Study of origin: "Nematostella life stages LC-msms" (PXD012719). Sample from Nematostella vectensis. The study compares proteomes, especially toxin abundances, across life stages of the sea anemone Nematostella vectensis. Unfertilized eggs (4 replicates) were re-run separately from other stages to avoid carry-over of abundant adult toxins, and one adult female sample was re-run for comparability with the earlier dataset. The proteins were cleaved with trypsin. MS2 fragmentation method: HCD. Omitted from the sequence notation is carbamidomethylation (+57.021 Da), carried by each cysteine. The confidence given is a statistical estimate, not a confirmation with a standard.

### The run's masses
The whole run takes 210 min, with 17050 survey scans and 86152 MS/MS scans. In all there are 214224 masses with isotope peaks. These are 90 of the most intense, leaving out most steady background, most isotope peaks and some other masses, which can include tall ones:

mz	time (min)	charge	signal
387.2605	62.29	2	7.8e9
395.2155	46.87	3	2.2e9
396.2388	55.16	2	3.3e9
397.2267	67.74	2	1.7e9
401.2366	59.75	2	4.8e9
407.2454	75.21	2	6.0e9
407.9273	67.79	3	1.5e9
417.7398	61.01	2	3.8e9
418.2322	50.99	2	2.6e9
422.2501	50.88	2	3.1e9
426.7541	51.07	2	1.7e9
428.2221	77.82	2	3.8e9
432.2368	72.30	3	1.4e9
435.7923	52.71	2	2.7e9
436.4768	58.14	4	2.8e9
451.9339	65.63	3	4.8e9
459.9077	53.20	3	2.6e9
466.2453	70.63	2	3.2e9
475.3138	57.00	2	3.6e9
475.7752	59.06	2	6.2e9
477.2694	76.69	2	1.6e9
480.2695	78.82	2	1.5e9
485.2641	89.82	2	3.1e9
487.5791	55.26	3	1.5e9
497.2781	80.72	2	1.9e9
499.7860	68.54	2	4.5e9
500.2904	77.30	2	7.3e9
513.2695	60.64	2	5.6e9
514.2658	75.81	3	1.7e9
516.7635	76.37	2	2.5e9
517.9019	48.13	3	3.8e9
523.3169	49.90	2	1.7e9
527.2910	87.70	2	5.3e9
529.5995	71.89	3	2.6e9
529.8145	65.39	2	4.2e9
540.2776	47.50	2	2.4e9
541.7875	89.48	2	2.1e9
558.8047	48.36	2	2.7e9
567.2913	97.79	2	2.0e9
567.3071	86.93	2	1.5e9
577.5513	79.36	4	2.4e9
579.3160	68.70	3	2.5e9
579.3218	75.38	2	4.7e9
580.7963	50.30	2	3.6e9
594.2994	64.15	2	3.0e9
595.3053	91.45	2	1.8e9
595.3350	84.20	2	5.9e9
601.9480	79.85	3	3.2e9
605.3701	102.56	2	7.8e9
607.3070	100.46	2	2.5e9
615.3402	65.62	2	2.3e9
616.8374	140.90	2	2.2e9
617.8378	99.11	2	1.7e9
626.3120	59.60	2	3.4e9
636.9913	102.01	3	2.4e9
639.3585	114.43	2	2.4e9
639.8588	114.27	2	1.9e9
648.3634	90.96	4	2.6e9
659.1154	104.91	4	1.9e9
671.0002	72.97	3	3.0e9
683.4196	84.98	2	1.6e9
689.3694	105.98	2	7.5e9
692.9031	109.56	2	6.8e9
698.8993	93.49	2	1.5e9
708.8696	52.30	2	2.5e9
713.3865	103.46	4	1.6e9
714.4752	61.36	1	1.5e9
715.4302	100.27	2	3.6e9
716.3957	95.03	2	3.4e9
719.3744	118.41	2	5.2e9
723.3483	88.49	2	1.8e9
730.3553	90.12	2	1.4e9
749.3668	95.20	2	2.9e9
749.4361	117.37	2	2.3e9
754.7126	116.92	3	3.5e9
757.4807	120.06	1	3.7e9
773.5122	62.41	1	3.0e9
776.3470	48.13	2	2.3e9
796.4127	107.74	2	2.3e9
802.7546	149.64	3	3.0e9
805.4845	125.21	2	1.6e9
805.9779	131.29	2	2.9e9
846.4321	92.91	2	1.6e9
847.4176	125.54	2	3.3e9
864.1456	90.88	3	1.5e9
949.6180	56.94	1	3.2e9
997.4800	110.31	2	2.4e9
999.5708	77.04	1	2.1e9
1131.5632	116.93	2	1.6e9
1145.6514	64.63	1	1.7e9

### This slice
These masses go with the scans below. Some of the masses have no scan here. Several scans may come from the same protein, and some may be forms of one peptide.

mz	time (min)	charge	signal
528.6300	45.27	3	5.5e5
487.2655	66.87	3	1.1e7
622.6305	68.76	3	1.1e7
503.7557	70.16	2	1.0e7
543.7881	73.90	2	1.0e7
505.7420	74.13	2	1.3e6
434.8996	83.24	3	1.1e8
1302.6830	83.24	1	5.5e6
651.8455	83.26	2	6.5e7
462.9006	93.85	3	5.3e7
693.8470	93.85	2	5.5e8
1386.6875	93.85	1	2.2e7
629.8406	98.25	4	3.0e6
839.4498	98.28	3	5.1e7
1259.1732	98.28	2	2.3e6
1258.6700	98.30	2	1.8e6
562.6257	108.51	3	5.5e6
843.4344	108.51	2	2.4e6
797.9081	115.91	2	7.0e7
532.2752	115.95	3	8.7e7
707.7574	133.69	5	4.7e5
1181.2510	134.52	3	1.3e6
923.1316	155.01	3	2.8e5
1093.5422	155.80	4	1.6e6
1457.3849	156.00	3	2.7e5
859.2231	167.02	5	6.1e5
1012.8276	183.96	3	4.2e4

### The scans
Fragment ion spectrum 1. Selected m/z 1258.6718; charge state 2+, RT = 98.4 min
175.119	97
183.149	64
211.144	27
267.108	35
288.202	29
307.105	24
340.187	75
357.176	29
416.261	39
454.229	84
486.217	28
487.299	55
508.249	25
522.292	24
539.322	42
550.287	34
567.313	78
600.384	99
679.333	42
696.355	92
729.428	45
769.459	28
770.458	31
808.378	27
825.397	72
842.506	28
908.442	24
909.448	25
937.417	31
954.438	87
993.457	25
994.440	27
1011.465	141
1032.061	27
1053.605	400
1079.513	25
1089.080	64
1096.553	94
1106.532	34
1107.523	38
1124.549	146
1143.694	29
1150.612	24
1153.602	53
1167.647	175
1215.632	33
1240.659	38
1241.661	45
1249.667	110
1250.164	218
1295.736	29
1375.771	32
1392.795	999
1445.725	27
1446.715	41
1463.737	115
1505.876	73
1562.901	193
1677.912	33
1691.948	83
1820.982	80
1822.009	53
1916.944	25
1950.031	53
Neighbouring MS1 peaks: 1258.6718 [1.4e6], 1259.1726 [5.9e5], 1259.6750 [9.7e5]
Interpretation: PIENLEEEGLPKNPNLELAQLR [99%]
Annotation: 175.119 [y1] | 183.149 [a2] | 211.144 [b2] | 288.202 [y2] | 340.187 [b3] | 357.176 [internal IEN] | 416.261 [y3] | 454.229 [b4] | 486.217 [internal ENLE] | 487.299 [y4] | 539.322 [a5] | 550.287 [b5-NH3] | 567.313 [b5] | 600.384 [y5] | 679.333 [b6-NH3] | 696.355 [b6] | 729.428 [y6] | 808.378 [b7-NH3] | 825.397 [b7] | 842.506 [y7] | 937.417 [b8-NH3] | 954.438 [b8] | 993.457 [b9-H2O] | 994.440 [b9-NH3] | 1011.465 [b9] | 1032.061 [y18++] | 1053.605 [y9] | 1089.080 [y19++] | 1096.553 [a10] | 1106.532 [b10-H2O] | 1107.523 [b10-NH3] | 1124.549 [b10] | 1150.612 [y10-NH3] | 1153.602 [y20++] | 1167.647 [y10] | 1249.667 [p-H2O++] | 1250.164 [p-NH3++] | 1295.736 [y11] | 1375.771 [y12-NH3] | 1392.795 [y12] | 1445.725 [b13-H2O] | 1446.715 [b13-NH3] | 1463.737 [b13] | 1505.876 [y13] | 1562.901 [y14] | 1691.948 [y15] | 1820.982 [y16] | 1916.944 [b17] | 1950.031 [y17]

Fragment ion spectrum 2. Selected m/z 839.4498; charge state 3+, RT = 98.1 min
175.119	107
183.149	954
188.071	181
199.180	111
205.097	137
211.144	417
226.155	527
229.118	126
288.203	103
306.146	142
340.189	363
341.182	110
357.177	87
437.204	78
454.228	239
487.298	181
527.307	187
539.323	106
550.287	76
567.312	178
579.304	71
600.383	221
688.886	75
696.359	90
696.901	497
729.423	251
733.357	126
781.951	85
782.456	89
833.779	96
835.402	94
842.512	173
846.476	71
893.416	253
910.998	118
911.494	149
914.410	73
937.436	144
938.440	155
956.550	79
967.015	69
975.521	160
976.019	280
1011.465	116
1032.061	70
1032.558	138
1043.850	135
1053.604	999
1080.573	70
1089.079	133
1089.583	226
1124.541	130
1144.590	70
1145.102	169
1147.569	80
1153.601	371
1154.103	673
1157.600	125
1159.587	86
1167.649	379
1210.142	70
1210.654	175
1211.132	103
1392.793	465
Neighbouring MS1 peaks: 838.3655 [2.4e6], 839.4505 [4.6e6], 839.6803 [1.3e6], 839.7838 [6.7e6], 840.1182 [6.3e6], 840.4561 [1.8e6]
Same neutral mass as scan 1, in a different charge state and at about the same time. Recurring here: that scan's y6, y7, y9, y10, y12, y18++, y19++ and y20++.
Interpretation: PIENLEEEGLPKNPNLELAQLR [99%]
Annotation: 175.119 [y1] | 183.149 [a2] | 211.144 [b2] | 226.155 [internal PK] | 288.203 [y2] | 340.189 [b3] | 357.177 [internal IEN] | 437.204 [b4-NH3] | 454.228 [b4] | 487.298 [y4] | 527.307 [y9++] | 550.287 [b5-NH3] | 567.312 [b5] | 600.383 [y5] | 696.359 [b6] | 696.901 [y12++] | 729.423 [y6] | 781.951 [y14++] | 782.456 [y14++ isotope] | 833.779 [p-NH3+++] | 842.512 [y7] | 846.476 [y15++] | 910.998 [y16++] | 911.494 [y16++ isotope] | 956.550 [y8] | 967.015 [y17-NH3++] | 975.521 [y17++] | 976.019 [y17++ isotope] | 1011.465 [b9] | 1032.061 [y18++] | 1032.558 [y18++ isotope] | 1053.604 [y9] | 1080.573 [y19-NH3++] | 1089.079 [y19++] | 1089.583 [y19++ isotope] | 1124.541 [b10] | 1144.590 [y20-H2O++] | 1145.102 [y20-NH3++] | 1153.601 [y20++] | 1154.103 [y20++ isotope] | 1167.649 [y10] | 1210.142 [y21++] | 1210.654 [y21++ isotope] | 1392.793 [y12]

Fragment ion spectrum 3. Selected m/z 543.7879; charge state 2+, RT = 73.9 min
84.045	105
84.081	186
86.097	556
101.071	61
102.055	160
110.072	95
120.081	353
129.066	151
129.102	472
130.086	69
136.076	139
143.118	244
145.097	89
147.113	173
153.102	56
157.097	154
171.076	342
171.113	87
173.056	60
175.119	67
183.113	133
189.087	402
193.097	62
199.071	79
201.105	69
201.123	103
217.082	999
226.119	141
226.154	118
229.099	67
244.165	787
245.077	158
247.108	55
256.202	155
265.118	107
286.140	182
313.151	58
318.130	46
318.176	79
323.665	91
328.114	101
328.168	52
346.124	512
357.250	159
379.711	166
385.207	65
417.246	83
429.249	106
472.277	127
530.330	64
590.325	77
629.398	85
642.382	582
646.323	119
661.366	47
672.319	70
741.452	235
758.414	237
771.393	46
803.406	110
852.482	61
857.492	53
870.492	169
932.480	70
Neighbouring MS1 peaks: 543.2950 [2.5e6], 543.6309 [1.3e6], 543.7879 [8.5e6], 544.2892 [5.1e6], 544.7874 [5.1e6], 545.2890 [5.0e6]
Interpretation: TDEVGIDLPK [99%]
Annotation: 84.045 [E-H2O immonium] | 84.081 [K-NH3 immonium] | 86.097 [L/I immonium] | 102.055 [E immonium] | 129.102 [y1-H2O] | 130.086 [y1-NH3] | 143.118 [internal GI-CO] | 147.113 [y1] | 157.097 [internal VG] | 171.113 [internal GI] | 189.087 [a2] | 199.071 [b2-H2O] | 217.082 [b2] | 226.154 [y2-H2O] | 244.165 [y2] | 245.077 [internal DE] | 286.140 [internal EVG] | 318.130 [a3] | 328.114 [b3-H2O] | 346.124 [b3] | 357.250 [y3] | 385.207 [internal VGID] | 472.277 [y4] | 642.382 [y6] | 741.452 [y7] | 852.482 [y8-H2O] | 870.492 [y8]

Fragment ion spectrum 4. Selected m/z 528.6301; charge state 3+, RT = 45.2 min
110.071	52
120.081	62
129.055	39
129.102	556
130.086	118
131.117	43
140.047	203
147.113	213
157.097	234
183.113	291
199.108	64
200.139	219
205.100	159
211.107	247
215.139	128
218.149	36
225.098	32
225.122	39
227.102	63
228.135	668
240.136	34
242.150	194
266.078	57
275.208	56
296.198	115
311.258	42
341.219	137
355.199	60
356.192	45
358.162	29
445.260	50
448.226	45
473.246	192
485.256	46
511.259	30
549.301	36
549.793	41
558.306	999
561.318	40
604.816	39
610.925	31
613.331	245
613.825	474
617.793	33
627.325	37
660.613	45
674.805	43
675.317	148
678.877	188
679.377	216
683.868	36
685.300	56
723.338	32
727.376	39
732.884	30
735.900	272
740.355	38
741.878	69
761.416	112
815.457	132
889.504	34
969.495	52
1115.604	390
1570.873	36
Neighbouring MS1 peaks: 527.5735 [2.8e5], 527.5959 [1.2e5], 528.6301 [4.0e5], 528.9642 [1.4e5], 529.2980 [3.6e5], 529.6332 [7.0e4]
Interpretation: LNIQPEKQEQTKK [75%]
Annotation: 129.102 [y1-H2O] | 130.086 [y1-NH3] | 147.113 [y1] | 199.108 [internal PE-CO] | 200.139 [a2] | 211.107 [b2-NH3] | 227.102 [internal PE] | 228.135 [b2] | 242.150 [internal IQ] | 275.208 [y2] | 341.219 [b3] | 355.199 [internal PEK] | 356.192 [internal NIQ] | 445.260 [y7++] | 549.301 [b5-NH3] | 549.793 [y9-NH3++] | 558.306 [y9++] | 604.816 [b10++] | 613.331 [y10-H2O++] | 613.825 [y10-NH3++] | 678.877 [y11++] | 679.377 [y11++ isotope] | 735.900 [y12++] | 740.355 [internal PEKQEQ] | 761.416 [y6] | 889.504 [y7] | 1115.604 [y9]

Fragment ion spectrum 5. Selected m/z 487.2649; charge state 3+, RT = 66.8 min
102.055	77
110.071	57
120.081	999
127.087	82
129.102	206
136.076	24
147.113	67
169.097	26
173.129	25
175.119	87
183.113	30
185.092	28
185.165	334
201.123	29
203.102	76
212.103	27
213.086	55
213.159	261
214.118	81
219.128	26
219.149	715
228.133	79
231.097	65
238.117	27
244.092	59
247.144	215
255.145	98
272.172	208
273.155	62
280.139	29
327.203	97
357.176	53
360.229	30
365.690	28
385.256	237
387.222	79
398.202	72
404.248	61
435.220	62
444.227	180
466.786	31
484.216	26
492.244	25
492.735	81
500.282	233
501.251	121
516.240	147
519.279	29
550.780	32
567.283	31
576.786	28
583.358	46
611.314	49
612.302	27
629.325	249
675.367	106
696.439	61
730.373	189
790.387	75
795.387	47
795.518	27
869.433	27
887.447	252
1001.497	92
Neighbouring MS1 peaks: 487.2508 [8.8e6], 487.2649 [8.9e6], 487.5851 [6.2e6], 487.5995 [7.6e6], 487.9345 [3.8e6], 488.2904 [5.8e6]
Interpretation: FVLVNPDGVDKEK [99%]
Annotation: 102.055 [E immonium] | 120.081 [F immonium] | 129.102 [y1-H2O] | 147.113 [y1] | 185.092 [internal PD-CO] | 185.165 [internal VL-CO] | 212.103 [internal NP] | 213.086 [internal PD] | 213.159 [internal VL] | 214.118 [internal VN] | 219.149 [a2] | 247.144 [b2] | 327.203 [internal LVN] | 360.229 [b3] | 387.222 [y3-NH3] | 404.248 [y3] | 435.220 [y8-H2O++] | 444.227 [y8++] | 492.244 [y9-H2O++] | 492.735 [y9-NH3++] | 501.251 [y9++] | 519.279 [y4] | 550.780 [y10++] | 612.302 [internal PDGVDK] | 675.367 [y6] | 790.387 [y7] | 869.433 [y8-H2O] | 887.447 [y8] | 1001.497 [y9]

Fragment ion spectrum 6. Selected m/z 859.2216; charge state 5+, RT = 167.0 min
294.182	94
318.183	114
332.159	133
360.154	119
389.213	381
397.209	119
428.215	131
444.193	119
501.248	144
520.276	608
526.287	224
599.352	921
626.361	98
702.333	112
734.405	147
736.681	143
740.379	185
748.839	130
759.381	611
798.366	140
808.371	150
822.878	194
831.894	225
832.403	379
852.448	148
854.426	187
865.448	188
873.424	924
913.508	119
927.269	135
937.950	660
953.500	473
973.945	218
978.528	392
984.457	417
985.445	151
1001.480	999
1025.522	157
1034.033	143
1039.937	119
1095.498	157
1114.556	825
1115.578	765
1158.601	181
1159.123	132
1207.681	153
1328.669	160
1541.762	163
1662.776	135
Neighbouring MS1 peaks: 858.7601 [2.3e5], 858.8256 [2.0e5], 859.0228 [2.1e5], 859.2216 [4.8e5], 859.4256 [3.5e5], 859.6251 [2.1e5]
Interpretation: FLGPEIFFHPEFSNPDFTTPLSEVVDNVIQNCPIDVR isolated at M+2 [70%] / FLGPEIFFHPEFSNPDFTTPLSEVVDN(deam)VIQNCPIDVR isolated at M+1 [10%] / FLGPEIFFHPEFSN(deam)PDFTTPLSEVVDNVIQNCPIDVR isolated at M+1 [5%]
A deamidated peptide is hard to tell from a heavier isotope of the unmodified one.
Annotation (first sequence): 318.183 [b3] | 360.154 [internal PDF] | 389.213 [y3] | 397.209 [internal LGPE] | 428.215 [y7-H2O++] | 501.248 [y8++] | 526.287 [internal PLSEV] | 599.352 [y5] | 759.381 [y6] | 831.894 [b14++] | 832.403 [b14++ isotope] | 873.424 [y7] | 937.950 [b16++] | 984.457 [y8-NH3] | 1001.480 [y8] | 1025.522 [y18-NH3++] | 1034.033 [y18++] | 1114.556 [y9] | 1541.762 [y13] | 1662.776 [b14]

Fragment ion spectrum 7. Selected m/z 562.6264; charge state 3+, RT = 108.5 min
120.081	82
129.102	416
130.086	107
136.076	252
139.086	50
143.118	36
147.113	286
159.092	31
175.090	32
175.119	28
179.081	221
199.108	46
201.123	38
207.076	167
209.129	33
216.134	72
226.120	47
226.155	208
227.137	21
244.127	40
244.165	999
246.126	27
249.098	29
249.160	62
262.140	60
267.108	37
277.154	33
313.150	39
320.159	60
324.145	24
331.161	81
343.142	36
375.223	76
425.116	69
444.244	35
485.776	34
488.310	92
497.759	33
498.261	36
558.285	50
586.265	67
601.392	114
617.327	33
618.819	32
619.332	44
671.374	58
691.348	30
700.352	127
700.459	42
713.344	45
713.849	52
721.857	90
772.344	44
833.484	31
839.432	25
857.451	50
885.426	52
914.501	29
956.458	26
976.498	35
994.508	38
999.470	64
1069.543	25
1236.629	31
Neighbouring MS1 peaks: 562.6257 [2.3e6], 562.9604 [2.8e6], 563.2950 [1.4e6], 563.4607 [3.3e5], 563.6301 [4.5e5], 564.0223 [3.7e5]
Interpretation: (carb)-YLEHWLNLSKDPK [90%]
Annotation: 129.102 [y1-H2O] | 130.086 [y1-NH3] | 136.076 [Y immonium] | 147.113 [y1] | 159.092 [W immonium] | 179.081 [a1] | 201.123 [internal LS] | 207.076 [b1] | 216.134 [internal SK] | 226.155 [y2-H2O] | 227.137 [y2-NH3] | 244.127 [internal KD] | 244.165 [y2] | 249.098 [internal EH-H2O] | 267.108 [internal EH] | 313.150 [internal SKD-H2O] | 320.159 [b2] | 324.145 [internal HW] | 331.161 [internal SKD] | 444.244 [internal LSKD] | 586.265 [b4] | 619.332 [y10++] | 713.344 [b11-NH3++] | 713.849 [b11-NH3++ isotope] | 721.857 [b11++] | 772.344 [b5] | 885.426 [b6] | 999.470 [b7]

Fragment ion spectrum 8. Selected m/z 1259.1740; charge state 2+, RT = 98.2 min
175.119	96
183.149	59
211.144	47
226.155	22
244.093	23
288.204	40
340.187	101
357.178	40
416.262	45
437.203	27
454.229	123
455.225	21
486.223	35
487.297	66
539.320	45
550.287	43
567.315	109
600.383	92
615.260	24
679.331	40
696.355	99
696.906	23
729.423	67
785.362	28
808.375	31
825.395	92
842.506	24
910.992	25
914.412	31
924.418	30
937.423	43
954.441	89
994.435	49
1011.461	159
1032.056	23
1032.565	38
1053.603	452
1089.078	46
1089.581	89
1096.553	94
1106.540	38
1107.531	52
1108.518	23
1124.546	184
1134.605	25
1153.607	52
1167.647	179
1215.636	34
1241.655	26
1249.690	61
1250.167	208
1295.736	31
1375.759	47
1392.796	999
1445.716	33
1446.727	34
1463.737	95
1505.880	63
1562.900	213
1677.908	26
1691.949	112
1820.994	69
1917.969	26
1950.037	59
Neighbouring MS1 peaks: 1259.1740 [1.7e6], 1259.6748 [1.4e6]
Interpretation: PIENLEEEGLPKNPNLELAQLR isolated at M+1 [99%]
Annotation: 175.119 [y1] | 183.149 [a2] | 211.144 [b2] | 226.155 [internal PK] | 244.093 [internal EN] | 288.204 [y2] | 340.187 [b3] | 357.178 [internal IEN] | 416.262 [y3] | 437.203 [b4-NH3] | 454.229 [b4] | 486.223 [internal ENLE] | 487.297 [y4] | 539.320 [a5] | 550.287 [b5-NH3] | 567.315 [b5] | 600.383 [y5] | 679.331 [b6-NH3] | 696.355 [b6] | 696.906 [y12++] | 729.423 [y6] | 808.375 [b7-NH3] | 825.395 [b7] | 842.506 [y7] | 910.992 [y16++] | 937.423 [b8-NH3] | 954.441 [b8] | 994.435 [b9-NH3] | 1011.461 [b9] | 1032.056 [y18++] | 1032.565 [y18++ isotope] | 1053.603 [y9] | 1089.078 [y19++] | 1089.581 [y19++ isotope] | 1096.553 [a10] | 1106.540 [b10-H2O] | 1107.531 [b10-NH3] | 1124.546 [b10] | 1153.607 [y20++] | 1167.647 [y10] | 1250.167 [p-NH3++] | 1295.736 [y11] | 1375.759 [y12-NH3] | 1392.796 [y12] | 1445.716 [b13-H2O] | 1446.727 [b13-NH3] | 1463.737 [b13] | 1505.880 [y13] | 1562.900 [y14] | 1691.949 [y15] | 1820.994 [y16] | 1950.037 [y17]

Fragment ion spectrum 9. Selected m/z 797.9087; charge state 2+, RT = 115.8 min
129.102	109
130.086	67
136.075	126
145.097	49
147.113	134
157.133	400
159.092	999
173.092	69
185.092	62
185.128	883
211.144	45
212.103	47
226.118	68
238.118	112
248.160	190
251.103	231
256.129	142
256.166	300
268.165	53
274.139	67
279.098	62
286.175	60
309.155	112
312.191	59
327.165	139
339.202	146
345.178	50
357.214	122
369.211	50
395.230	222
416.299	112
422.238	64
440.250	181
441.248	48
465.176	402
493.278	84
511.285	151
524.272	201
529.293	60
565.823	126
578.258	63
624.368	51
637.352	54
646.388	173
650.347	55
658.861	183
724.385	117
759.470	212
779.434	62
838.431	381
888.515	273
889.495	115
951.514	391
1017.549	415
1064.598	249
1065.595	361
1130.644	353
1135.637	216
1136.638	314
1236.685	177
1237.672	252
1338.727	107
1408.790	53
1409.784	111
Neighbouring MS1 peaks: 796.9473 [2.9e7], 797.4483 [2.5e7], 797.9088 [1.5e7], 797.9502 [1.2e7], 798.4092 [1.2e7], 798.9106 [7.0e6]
Interpretation: DYWLEELTELRK [99%]
Annotation: 129.102 [y1-H2O] | 130.086 [y1-NH3] | 136.075 [Y immonium] | 147.113 [y1] | 159.092 [W immonium] | 251.103 [a2] | 279.098 [b2] | 416.299 [y3] | 465.176 [b3] | 565.823 [y9++] | 578.258 [b4] | 646.388 [y5] | 650.347 [y10-NH3++] | 658.861 [y10++] | 759.470 [y6] | 888.515 [y7] | 1017.549 [y8] | 1130.644 [y9]

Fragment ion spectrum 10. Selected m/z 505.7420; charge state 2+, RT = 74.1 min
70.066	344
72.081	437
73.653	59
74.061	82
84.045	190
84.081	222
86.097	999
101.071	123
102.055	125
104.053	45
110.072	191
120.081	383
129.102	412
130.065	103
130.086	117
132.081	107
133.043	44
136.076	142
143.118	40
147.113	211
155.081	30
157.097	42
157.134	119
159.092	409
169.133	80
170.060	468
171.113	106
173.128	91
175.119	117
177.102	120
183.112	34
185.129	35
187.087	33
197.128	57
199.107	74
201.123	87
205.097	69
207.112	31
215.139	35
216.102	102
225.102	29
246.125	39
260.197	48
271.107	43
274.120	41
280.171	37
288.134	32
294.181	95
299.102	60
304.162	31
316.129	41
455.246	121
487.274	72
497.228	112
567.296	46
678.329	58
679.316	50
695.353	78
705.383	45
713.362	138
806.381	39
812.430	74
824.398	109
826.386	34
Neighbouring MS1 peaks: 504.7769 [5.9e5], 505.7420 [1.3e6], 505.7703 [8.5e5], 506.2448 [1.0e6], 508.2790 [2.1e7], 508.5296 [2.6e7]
Interpretation: WEQCIFK [85%]
Annotation: 84.045 [E-H2O immonium] | 84.081 [K-NH3 immonium] | 86.097 [L/I immonium] | 101.071 [Q immonium] | 102.055 [E immonium] | 120.081 [F immonium] | 129.102 [y1-H2O] | 130.086 [y1-NH3] | 133.043 [C(cam) immonium] | 147.113 [y1] | 159.092 [W immonium] | 288.134 [a2] | 294.181 [y2] | 316.129 [b2] | 497.228 [p-NH3++] | 567.296 [y4] | 678.329 [y5-NH3] | 695.353 [y5] | 806.381 [y6-H2O] | 824.398 [y6]

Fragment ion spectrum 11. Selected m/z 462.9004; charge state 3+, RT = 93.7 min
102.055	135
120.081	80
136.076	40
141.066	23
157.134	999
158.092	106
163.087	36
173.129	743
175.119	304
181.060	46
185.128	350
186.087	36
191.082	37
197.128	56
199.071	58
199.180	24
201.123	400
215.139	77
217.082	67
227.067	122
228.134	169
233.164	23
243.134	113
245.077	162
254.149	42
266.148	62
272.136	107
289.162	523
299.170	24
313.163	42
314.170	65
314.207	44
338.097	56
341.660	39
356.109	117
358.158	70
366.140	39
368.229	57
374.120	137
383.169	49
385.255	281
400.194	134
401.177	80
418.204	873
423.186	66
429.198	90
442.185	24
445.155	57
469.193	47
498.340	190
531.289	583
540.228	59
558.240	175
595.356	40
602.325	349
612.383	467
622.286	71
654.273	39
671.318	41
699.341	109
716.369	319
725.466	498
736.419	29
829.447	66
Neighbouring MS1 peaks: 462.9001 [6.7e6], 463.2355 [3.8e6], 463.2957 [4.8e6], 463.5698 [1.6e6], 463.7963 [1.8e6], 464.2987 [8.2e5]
Interpretation: AIEDELNALENR [99%]
Annotation: 102.055 [E immonium] | 157.134 [a2] | 158.092 [y1-NH3] | 175.119 [y1] | 185.128 [b2] | 186.087 [internal NA] | 215.139 [internal IE-CO] | 217.082 [internal ED-CO] | 227.067 [internal ED-H2O] | 228.134 [internal LN] | 243.134 [internal IE] | 245.077 [internal ED] | 266.148 [y4++] | 272.136 [y2-NH3] | 289.162 [y2] | 299.170 [internal LNA] | 314.170 [b3] | 356.109 [internal EDE-H2O] | 358.158 [internal IED] | 374.120 [internal EDE] | 400.194 [y3-H2O] | 401.177 [y3-NH3] | 418.204 [y3] | 429.198 [b4] | 531.289 [y4] | 540.228 [b5-H2O] | 558.240 [b5] | 602.325 [y5] | 671.318 [b6] | 699.341 [y6-NH3] | 716.369 [y6] | 829.447 [y7]

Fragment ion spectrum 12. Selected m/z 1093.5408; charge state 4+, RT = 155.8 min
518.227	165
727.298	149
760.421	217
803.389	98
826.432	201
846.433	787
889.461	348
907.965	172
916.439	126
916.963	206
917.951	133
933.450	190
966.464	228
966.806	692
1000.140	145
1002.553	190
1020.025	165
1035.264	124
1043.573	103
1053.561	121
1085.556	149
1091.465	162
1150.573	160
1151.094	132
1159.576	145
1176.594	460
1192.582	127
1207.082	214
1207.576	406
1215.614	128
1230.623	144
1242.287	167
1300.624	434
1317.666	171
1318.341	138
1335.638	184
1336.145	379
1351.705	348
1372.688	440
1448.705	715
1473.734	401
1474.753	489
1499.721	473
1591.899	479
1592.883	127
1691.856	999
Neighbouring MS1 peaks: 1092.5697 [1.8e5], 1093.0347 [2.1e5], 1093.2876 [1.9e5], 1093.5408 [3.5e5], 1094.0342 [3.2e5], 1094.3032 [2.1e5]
Interpretation: YGSLNLDGLKDPVTPEAWNEMFSIPKDYWLEELTELR isolated at M+2 [60%] / YGSLNLDGLKDPVTPEAWN(deam)EMFSIPKDYWLEELTELR isolated at M+1 [25%]
A deamidated peptide is hard to tell from a heavier isotope of the unmodified one.
Annotation (first sequence): 518.227 [b5-NH3] | 727.298 [internal PEAWNE] | 760.421 [y6] | 846.433 [y13++] | 889.461 [y7] | 916.439 [b9-NH3] | 933.450 [b9] | 1002.553 [y8] | 1020.025 [y16++] | 1085.556 [y17++] | 1159.576 [b11-NH3] | 1176.594 [b11] | 1207.082 [y19++] | 1207.576 [y19++ isotope] | 1335.638 [y21++] | 1336.145 [y21++ isotope] | 1351.705 [y10] | 1372.688 [b13] | 1448.705 [y23++] | 1473.734 [b14] | 1691.856 [y13]

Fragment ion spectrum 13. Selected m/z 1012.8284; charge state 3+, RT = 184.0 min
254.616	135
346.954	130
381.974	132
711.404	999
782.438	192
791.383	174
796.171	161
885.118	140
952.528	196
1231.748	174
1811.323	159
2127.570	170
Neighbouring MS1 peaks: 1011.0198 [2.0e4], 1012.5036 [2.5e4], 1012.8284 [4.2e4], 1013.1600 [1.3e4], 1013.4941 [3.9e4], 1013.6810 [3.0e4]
Interpretation: DTIFTNVAVTSDGDFWWEGLAPPAEGIK [60%]
Annotation: 711.404 [y7] | 782.438 [y8] | 791.383 [b7] | 952.528 [y10]

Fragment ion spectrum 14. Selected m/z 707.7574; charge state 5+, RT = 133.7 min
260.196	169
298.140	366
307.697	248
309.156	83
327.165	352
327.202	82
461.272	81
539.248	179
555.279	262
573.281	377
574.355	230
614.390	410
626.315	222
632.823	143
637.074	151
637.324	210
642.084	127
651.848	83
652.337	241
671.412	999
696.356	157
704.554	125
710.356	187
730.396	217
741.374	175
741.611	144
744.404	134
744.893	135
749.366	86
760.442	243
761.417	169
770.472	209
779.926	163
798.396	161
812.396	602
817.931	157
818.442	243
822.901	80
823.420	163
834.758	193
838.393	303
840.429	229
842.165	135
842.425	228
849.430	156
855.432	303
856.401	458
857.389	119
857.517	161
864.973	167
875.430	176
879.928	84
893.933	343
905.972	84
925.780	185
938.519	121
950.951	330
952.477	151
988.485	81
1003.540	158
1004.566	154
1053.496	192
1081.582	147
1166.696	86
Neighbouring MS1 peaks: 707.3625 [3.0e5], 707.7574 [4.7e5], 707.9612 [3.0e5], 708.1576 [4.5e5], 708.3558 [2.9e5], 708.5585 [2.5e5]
Interpretation: AVMRDPFAMRPFFGYNFGKYLEHWLNLSK [90%]
Annotation: 461.272 [y4] | 573.281 [b5] | 574.355 [y5] | 651.848 [y10++] | 710.356 [b12++] | 744.404 [y12++] | 760.442 [y6] | 812.396 [b14++] | 817.931 [y13++] | 893.933 [b15++] | 925.780 [b23+++] | 950.951 [b16++]

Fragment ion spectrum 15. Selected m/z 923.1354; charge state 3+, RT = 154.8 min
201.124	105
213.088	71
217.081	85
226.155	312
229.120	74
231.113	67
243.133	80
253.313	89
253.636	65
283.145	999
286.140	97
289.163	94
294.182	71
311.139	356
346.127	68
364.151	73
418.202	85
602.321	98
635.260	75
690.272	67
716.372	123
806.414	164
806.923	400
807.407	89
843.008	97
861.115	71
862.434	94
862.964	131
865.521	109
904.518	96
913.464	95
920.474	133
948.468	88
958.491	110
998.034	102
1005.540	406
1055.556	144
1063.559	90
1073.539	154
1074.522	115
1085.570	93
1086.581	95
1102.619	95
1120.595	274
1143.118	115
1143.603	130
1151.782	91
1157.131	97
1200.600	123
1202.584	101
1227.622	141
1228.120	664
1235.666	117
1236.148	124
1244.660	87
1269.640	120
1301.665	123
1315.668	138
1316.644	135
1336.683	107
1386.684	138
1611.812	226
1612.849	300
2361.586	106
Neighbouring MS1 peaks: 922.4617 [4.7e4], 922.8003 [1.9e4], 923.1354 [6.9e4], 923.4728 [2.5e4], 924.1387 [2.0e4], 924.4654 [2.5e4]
Interpretation: YFTDEVGIDLPKAIEDELNALENR isolated at M+3 [99%]
Annotation: 283.145 [a2] | 286.140 [internal EVG] | 289.163 [y2] | 311.139 [b2] | 346.127 [internal TDE] | 364.151 [internal FTD] | 418.202 [y3] | 602.321 [y5] | 716.372 [y6] | 806.414 [y14++] | 806.923 [y14++ isotope] | 862.964 [y15++] | 920.474 [y16++] | 958.491 [y8] | 1005.540 [y18++] | 1073.539 [y9] | 1202.584 [y10] | 1227.622 [y22++] | 1228.120 [y22++ isotope] | 1315.668 [y11] | 1386.684 [y12] | 1611.812 [y14]

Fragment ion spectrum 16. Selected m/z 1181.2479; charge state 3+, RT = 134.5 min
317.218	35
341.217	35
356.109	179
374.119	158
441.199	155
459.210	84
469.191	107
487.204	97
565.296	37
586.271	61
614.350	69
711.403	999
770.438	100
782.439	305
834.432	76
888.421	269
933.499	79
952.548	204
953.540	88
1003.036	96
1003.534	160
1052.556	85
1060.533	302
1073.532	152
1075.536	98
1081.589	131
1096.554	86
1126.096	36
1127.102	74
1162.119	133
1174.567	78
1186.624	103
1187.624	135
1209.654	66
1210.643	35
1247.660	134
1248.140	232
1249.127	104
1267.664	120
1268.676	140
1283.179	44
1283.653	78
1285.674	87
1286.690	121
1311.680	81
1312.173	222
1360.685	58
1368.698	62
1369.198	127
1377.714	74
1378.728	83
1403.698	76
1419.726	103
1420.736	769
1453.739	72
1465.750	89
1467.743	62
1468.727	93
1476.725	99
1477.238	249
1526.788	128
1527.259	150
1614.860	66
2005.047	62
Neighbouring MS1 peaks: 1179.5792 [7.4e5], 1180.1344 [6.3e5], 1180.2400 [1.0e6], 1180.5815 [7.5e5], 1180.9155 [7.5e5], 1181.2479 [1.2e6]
Interpretation: TFQKDTIFTNVAVTSDGDFWWEGLAPPAEGIK isolated at M+1 [90%]
Annotation: 317.218 [y3] | 565.296 [internal PPAEGI] | 614.350 [y6] | 711.403 [y7] | 782.439 [y8] | 834.432 [b7] | 952.548 [y10] | 1081.589 [y11] | 1267.664 [y12] | 1268.676 [y12 isotope] | 1453.739 [y13] | 1465.750 [b13]

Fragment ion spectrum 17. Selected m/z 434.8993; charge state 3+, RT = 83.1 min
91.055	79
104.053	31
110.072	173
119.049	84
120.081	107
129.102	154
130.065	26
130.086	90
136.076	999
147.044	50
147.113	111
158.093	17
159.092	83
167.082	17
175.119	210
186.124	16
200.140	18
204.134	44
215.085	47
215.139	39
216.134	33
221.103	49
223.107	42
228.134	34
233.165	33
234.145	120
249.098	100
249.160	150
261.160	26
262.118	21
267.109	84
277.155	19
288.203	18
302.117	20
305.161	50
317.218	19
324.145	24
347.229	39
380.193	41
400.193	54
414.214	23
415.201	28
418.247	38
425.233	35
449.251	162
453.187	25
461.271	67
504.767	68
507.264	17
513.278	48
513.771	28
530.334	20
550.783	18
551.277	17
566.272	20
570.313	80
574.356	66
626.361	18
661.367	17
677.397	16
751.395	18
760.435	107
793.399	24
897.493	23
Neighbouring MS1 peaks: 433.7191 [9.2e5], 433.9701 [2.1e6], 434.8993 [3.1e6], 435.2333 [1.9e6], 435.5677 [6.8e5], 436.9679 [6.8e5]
Compared with scan 14, this peptide measures about 2232.07 Da lighter. The peaks in common include that scan's y4, y5 and y6.
Interpretation: YLEHWLNLSK [99%]
Annotation: 110.072 [H immonium] | 129.102 [y1-H2O] | 130.086 [y1-NH3] | 136.076 [Y immonium] | 147.113 [y1] | 159.092 [W immonium] | 200.140 [internal LN-CO] | 216.134 [y2-H2O] | 228.134 [internal LN] | 234.145 [y2] | 249.098 [internal EH-H2O] | 249.160 [a2] | 267.109 [internal EH] | 277.155 [b2] | 324.145 [internal HW] | 347.229 [y3] | 380.193 [internal LEH] | 414.214 [internal WLN] | 449.251 [y7++] | 453.187 [internal EHW] | 461.271 [y4] | 504.767 [y8-H2O++] | 513.771 [y8++] | 566.272 [internal LEHW] | 570.313 [y9++] | 574.356 [y5] | 760.435 [y6] | 897.493 [y7]

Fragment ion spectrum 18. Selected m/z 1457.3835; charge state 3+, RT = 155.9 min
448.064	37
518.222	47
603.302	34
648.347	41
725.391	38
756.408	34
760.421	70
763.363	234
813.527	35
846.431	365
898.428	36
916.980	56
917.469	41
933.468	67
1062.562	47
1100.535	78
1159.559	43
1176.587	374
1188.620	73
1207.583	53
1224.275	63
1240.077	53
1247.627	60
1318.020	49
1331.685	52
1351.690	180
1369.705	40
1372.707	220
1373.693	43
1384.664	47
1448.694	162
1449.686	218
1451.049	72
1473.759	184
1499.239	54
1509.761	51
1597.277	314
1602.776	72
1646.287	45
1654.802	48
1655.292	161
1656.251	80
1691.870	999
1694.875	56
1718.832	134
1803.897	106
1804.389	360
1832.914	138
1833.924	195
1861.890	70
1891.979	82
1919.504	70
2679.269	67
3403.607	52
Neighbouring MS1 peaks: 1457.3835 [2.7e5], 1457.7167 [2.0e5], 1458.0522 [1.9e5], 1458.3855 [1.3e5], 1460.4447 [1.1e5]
Interpretation: YGSLNLDGLKDPVTPEAWNEMFSIPKDYWLEELTELR isolated at M+1 [90%]
Annotation: 518.222 [b5-NH3] | 648.347 [b6] | 760.421 [y6] | 763.363 [b7] | 846.431 [y13++] | 933.468 [b9] | 1100.535 [b20++] | 1159.559 [b11-NH3] | 1176.587 [b11] | 1188.620 [y9] | 1351.690 [y10] | 1372.707 [b13] | 1448.694 [y23++] | 1449.686 [y11-NH3] | 1451.049 [p-H2O+++] | 1473.759 [b14] | 1499.239 [y24++] | 1597.277 [y26++] | 1646.287 [y27-NH3++] | 1654.802 [y27++] | 1655.292 [y27++ isotope] | 1691.870 [y13] | 1718.832 [y28++] | 1803.897 [y30++] | 1804.389 [y30++ isotope] | 1891.979 [y15]

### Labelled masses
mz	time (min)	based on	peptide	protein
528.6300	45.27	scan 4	LNIQPEKQEQTKK (uncertain)	-
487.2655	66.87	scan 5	FVLVNPDGVDKEK	26S proteasome non-ATPase regulatory subunit 6 (A7SZN8)
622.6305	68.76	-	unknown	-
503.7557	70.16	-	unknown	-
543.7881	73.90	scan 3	TDEVGIDLPK	phosphoenolpyruvate carboxykinase (GTP) (A7S416)
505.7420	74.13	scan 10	WEQCIFK	Actin-related protein 3 (A7S3B3)
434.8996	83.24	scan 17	YLEHWLNLSK	phosphoenolpyruvate carboxykinase (GTP) (A7S416)
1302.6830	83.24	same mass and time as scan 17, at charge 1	YLEHWLNLSK	phosphoenolpyruvate carboxykinase (GTP) (A7S416)
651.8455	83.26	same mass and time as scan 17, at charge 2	YLEHWLNLSK	phosphoenolpyruvate carboxykinase (GTP) (A7S416)
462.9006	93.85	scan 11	AIEDELNALENR	phosphoenolpyruvate carboxykinase (GTP) (A7S416)
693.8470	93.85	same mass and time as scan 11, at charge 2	AIEDELNALENR	phosphoenolpyruvate carboxykinase (GTP) (A7S416)
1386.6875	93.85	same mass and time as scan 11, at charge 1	AIEDELNALENR	phosphoenolpyruvate carboxykinase (GTP) (A7S416)
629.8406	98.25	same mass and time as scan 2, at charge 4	PIENLEEEGLPKNPNLELAQLR	26S proteasome non-ATPase regulatory subunit 6 (A7SZN8)
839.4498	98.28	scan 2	PIENLEEEGLPKNPNLELAQLR	26S proteasome non-ATPase regulatory subunit 6 (A7SZN8)
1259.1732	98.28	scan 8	PIENLEEEGLPKNPNLELAQLR isolated at M+1	26S proteasome non-ATPase regulatory subunit 6 (A7SZN8)
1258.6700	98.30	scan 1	PIENLEEEGLPKNPNLELAQLR	26S proteasome non-ATPase regulatory subunit 6 (A7SZN8)
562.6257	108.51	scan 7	(carb)-YLEHWLNLSKDPK	phosphoenolpyruvate carboxykinase (GTP) (A7S416)
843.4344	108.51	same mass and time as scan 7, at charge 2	(carb)-YLEHWLNLSKDPK	phosphoenolpyruvate carboxykinase (GTP) (A7S416)
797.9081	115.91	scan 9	DYWLEELTELRK	phosphoenolpyruvate carboxykinase (GTP) (A7S416)
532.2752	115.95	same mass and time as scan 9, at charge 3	DYWLEELTELRK	phosphoenolpyruvate carboxykinase (GTP) (A7S416)
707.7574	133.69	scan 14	AVMRDPFAMRPFFGYNFGKYLEHWLNLSK	phosphoenolpyruvate carboxykinase (GTP) (A7S416)
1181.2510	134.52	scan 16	TFQKDTIFTNVAVTSDGDFWWEGLAPPAEGIK isolated at M+1	phosphoenolpyruvate carboxykinase (GTP) (A7S416)
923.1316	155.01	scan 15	YFTDEVGIDLPKAIEDELNALENR isolated at M+3	phosphoenolpyruvate carboxykinase (GTP) (A7S416)
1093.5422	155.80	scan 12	YGSLNLDGLKDPVTPEAWNEMFSIPKDYWLEELTELR isolated at M+2 (uncertain)	phosphoenolpyruvate carboxykinase (GTP) (A7S416)
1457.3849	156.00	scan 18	YGSLNLDGLKDPVTPEAWNEMFSIPKDYWLEELTELR isolated at M+1	phosphoenolpyruvate carboxykinase (GTP) (A7S416)
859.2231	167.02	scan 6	FLGPEIFFHPEFSNPDFTTPLSEVVDNVIQNCPIDVR isolated at M+2 (uncertain)	Actin-related protein 3 (A7S3B3)
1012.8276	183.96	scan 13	DTIFTNVAVTSDGDFWWEGLAPPAEGIK (uncertain)	phosphoenolpyruvate carboxykinase (GTP) (A7S416), if the peptide is right

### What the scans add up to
- Scans 1, 2, 5 and 8: 2 peptides of 26S proteasome non-ATPase regulatory subunit 6 (NEMVEDRAFT_v1g195005, A7SZN8). These scans cover residues 2-36 of its 389 residues.
- Scans 3, 7, 9, 11, 12, 14, 15, 16, 17 and 18: 9 peptides of phosphoenolpyruvate carboxykinase (GTP) (NEMVEDRAFT_v1g166166, A7S416). These scans cover residues 341-372, 466-497 and 553-614 of its 619 residues. Scan 13 may belong here too.
- Scans 6 and 10: 2 peptides of Actin-related protein 3 (NEMVEDRAFT_v1g165941, A7S3B3). These scans cover residues 93-99 and 276-312 of its 418 residues.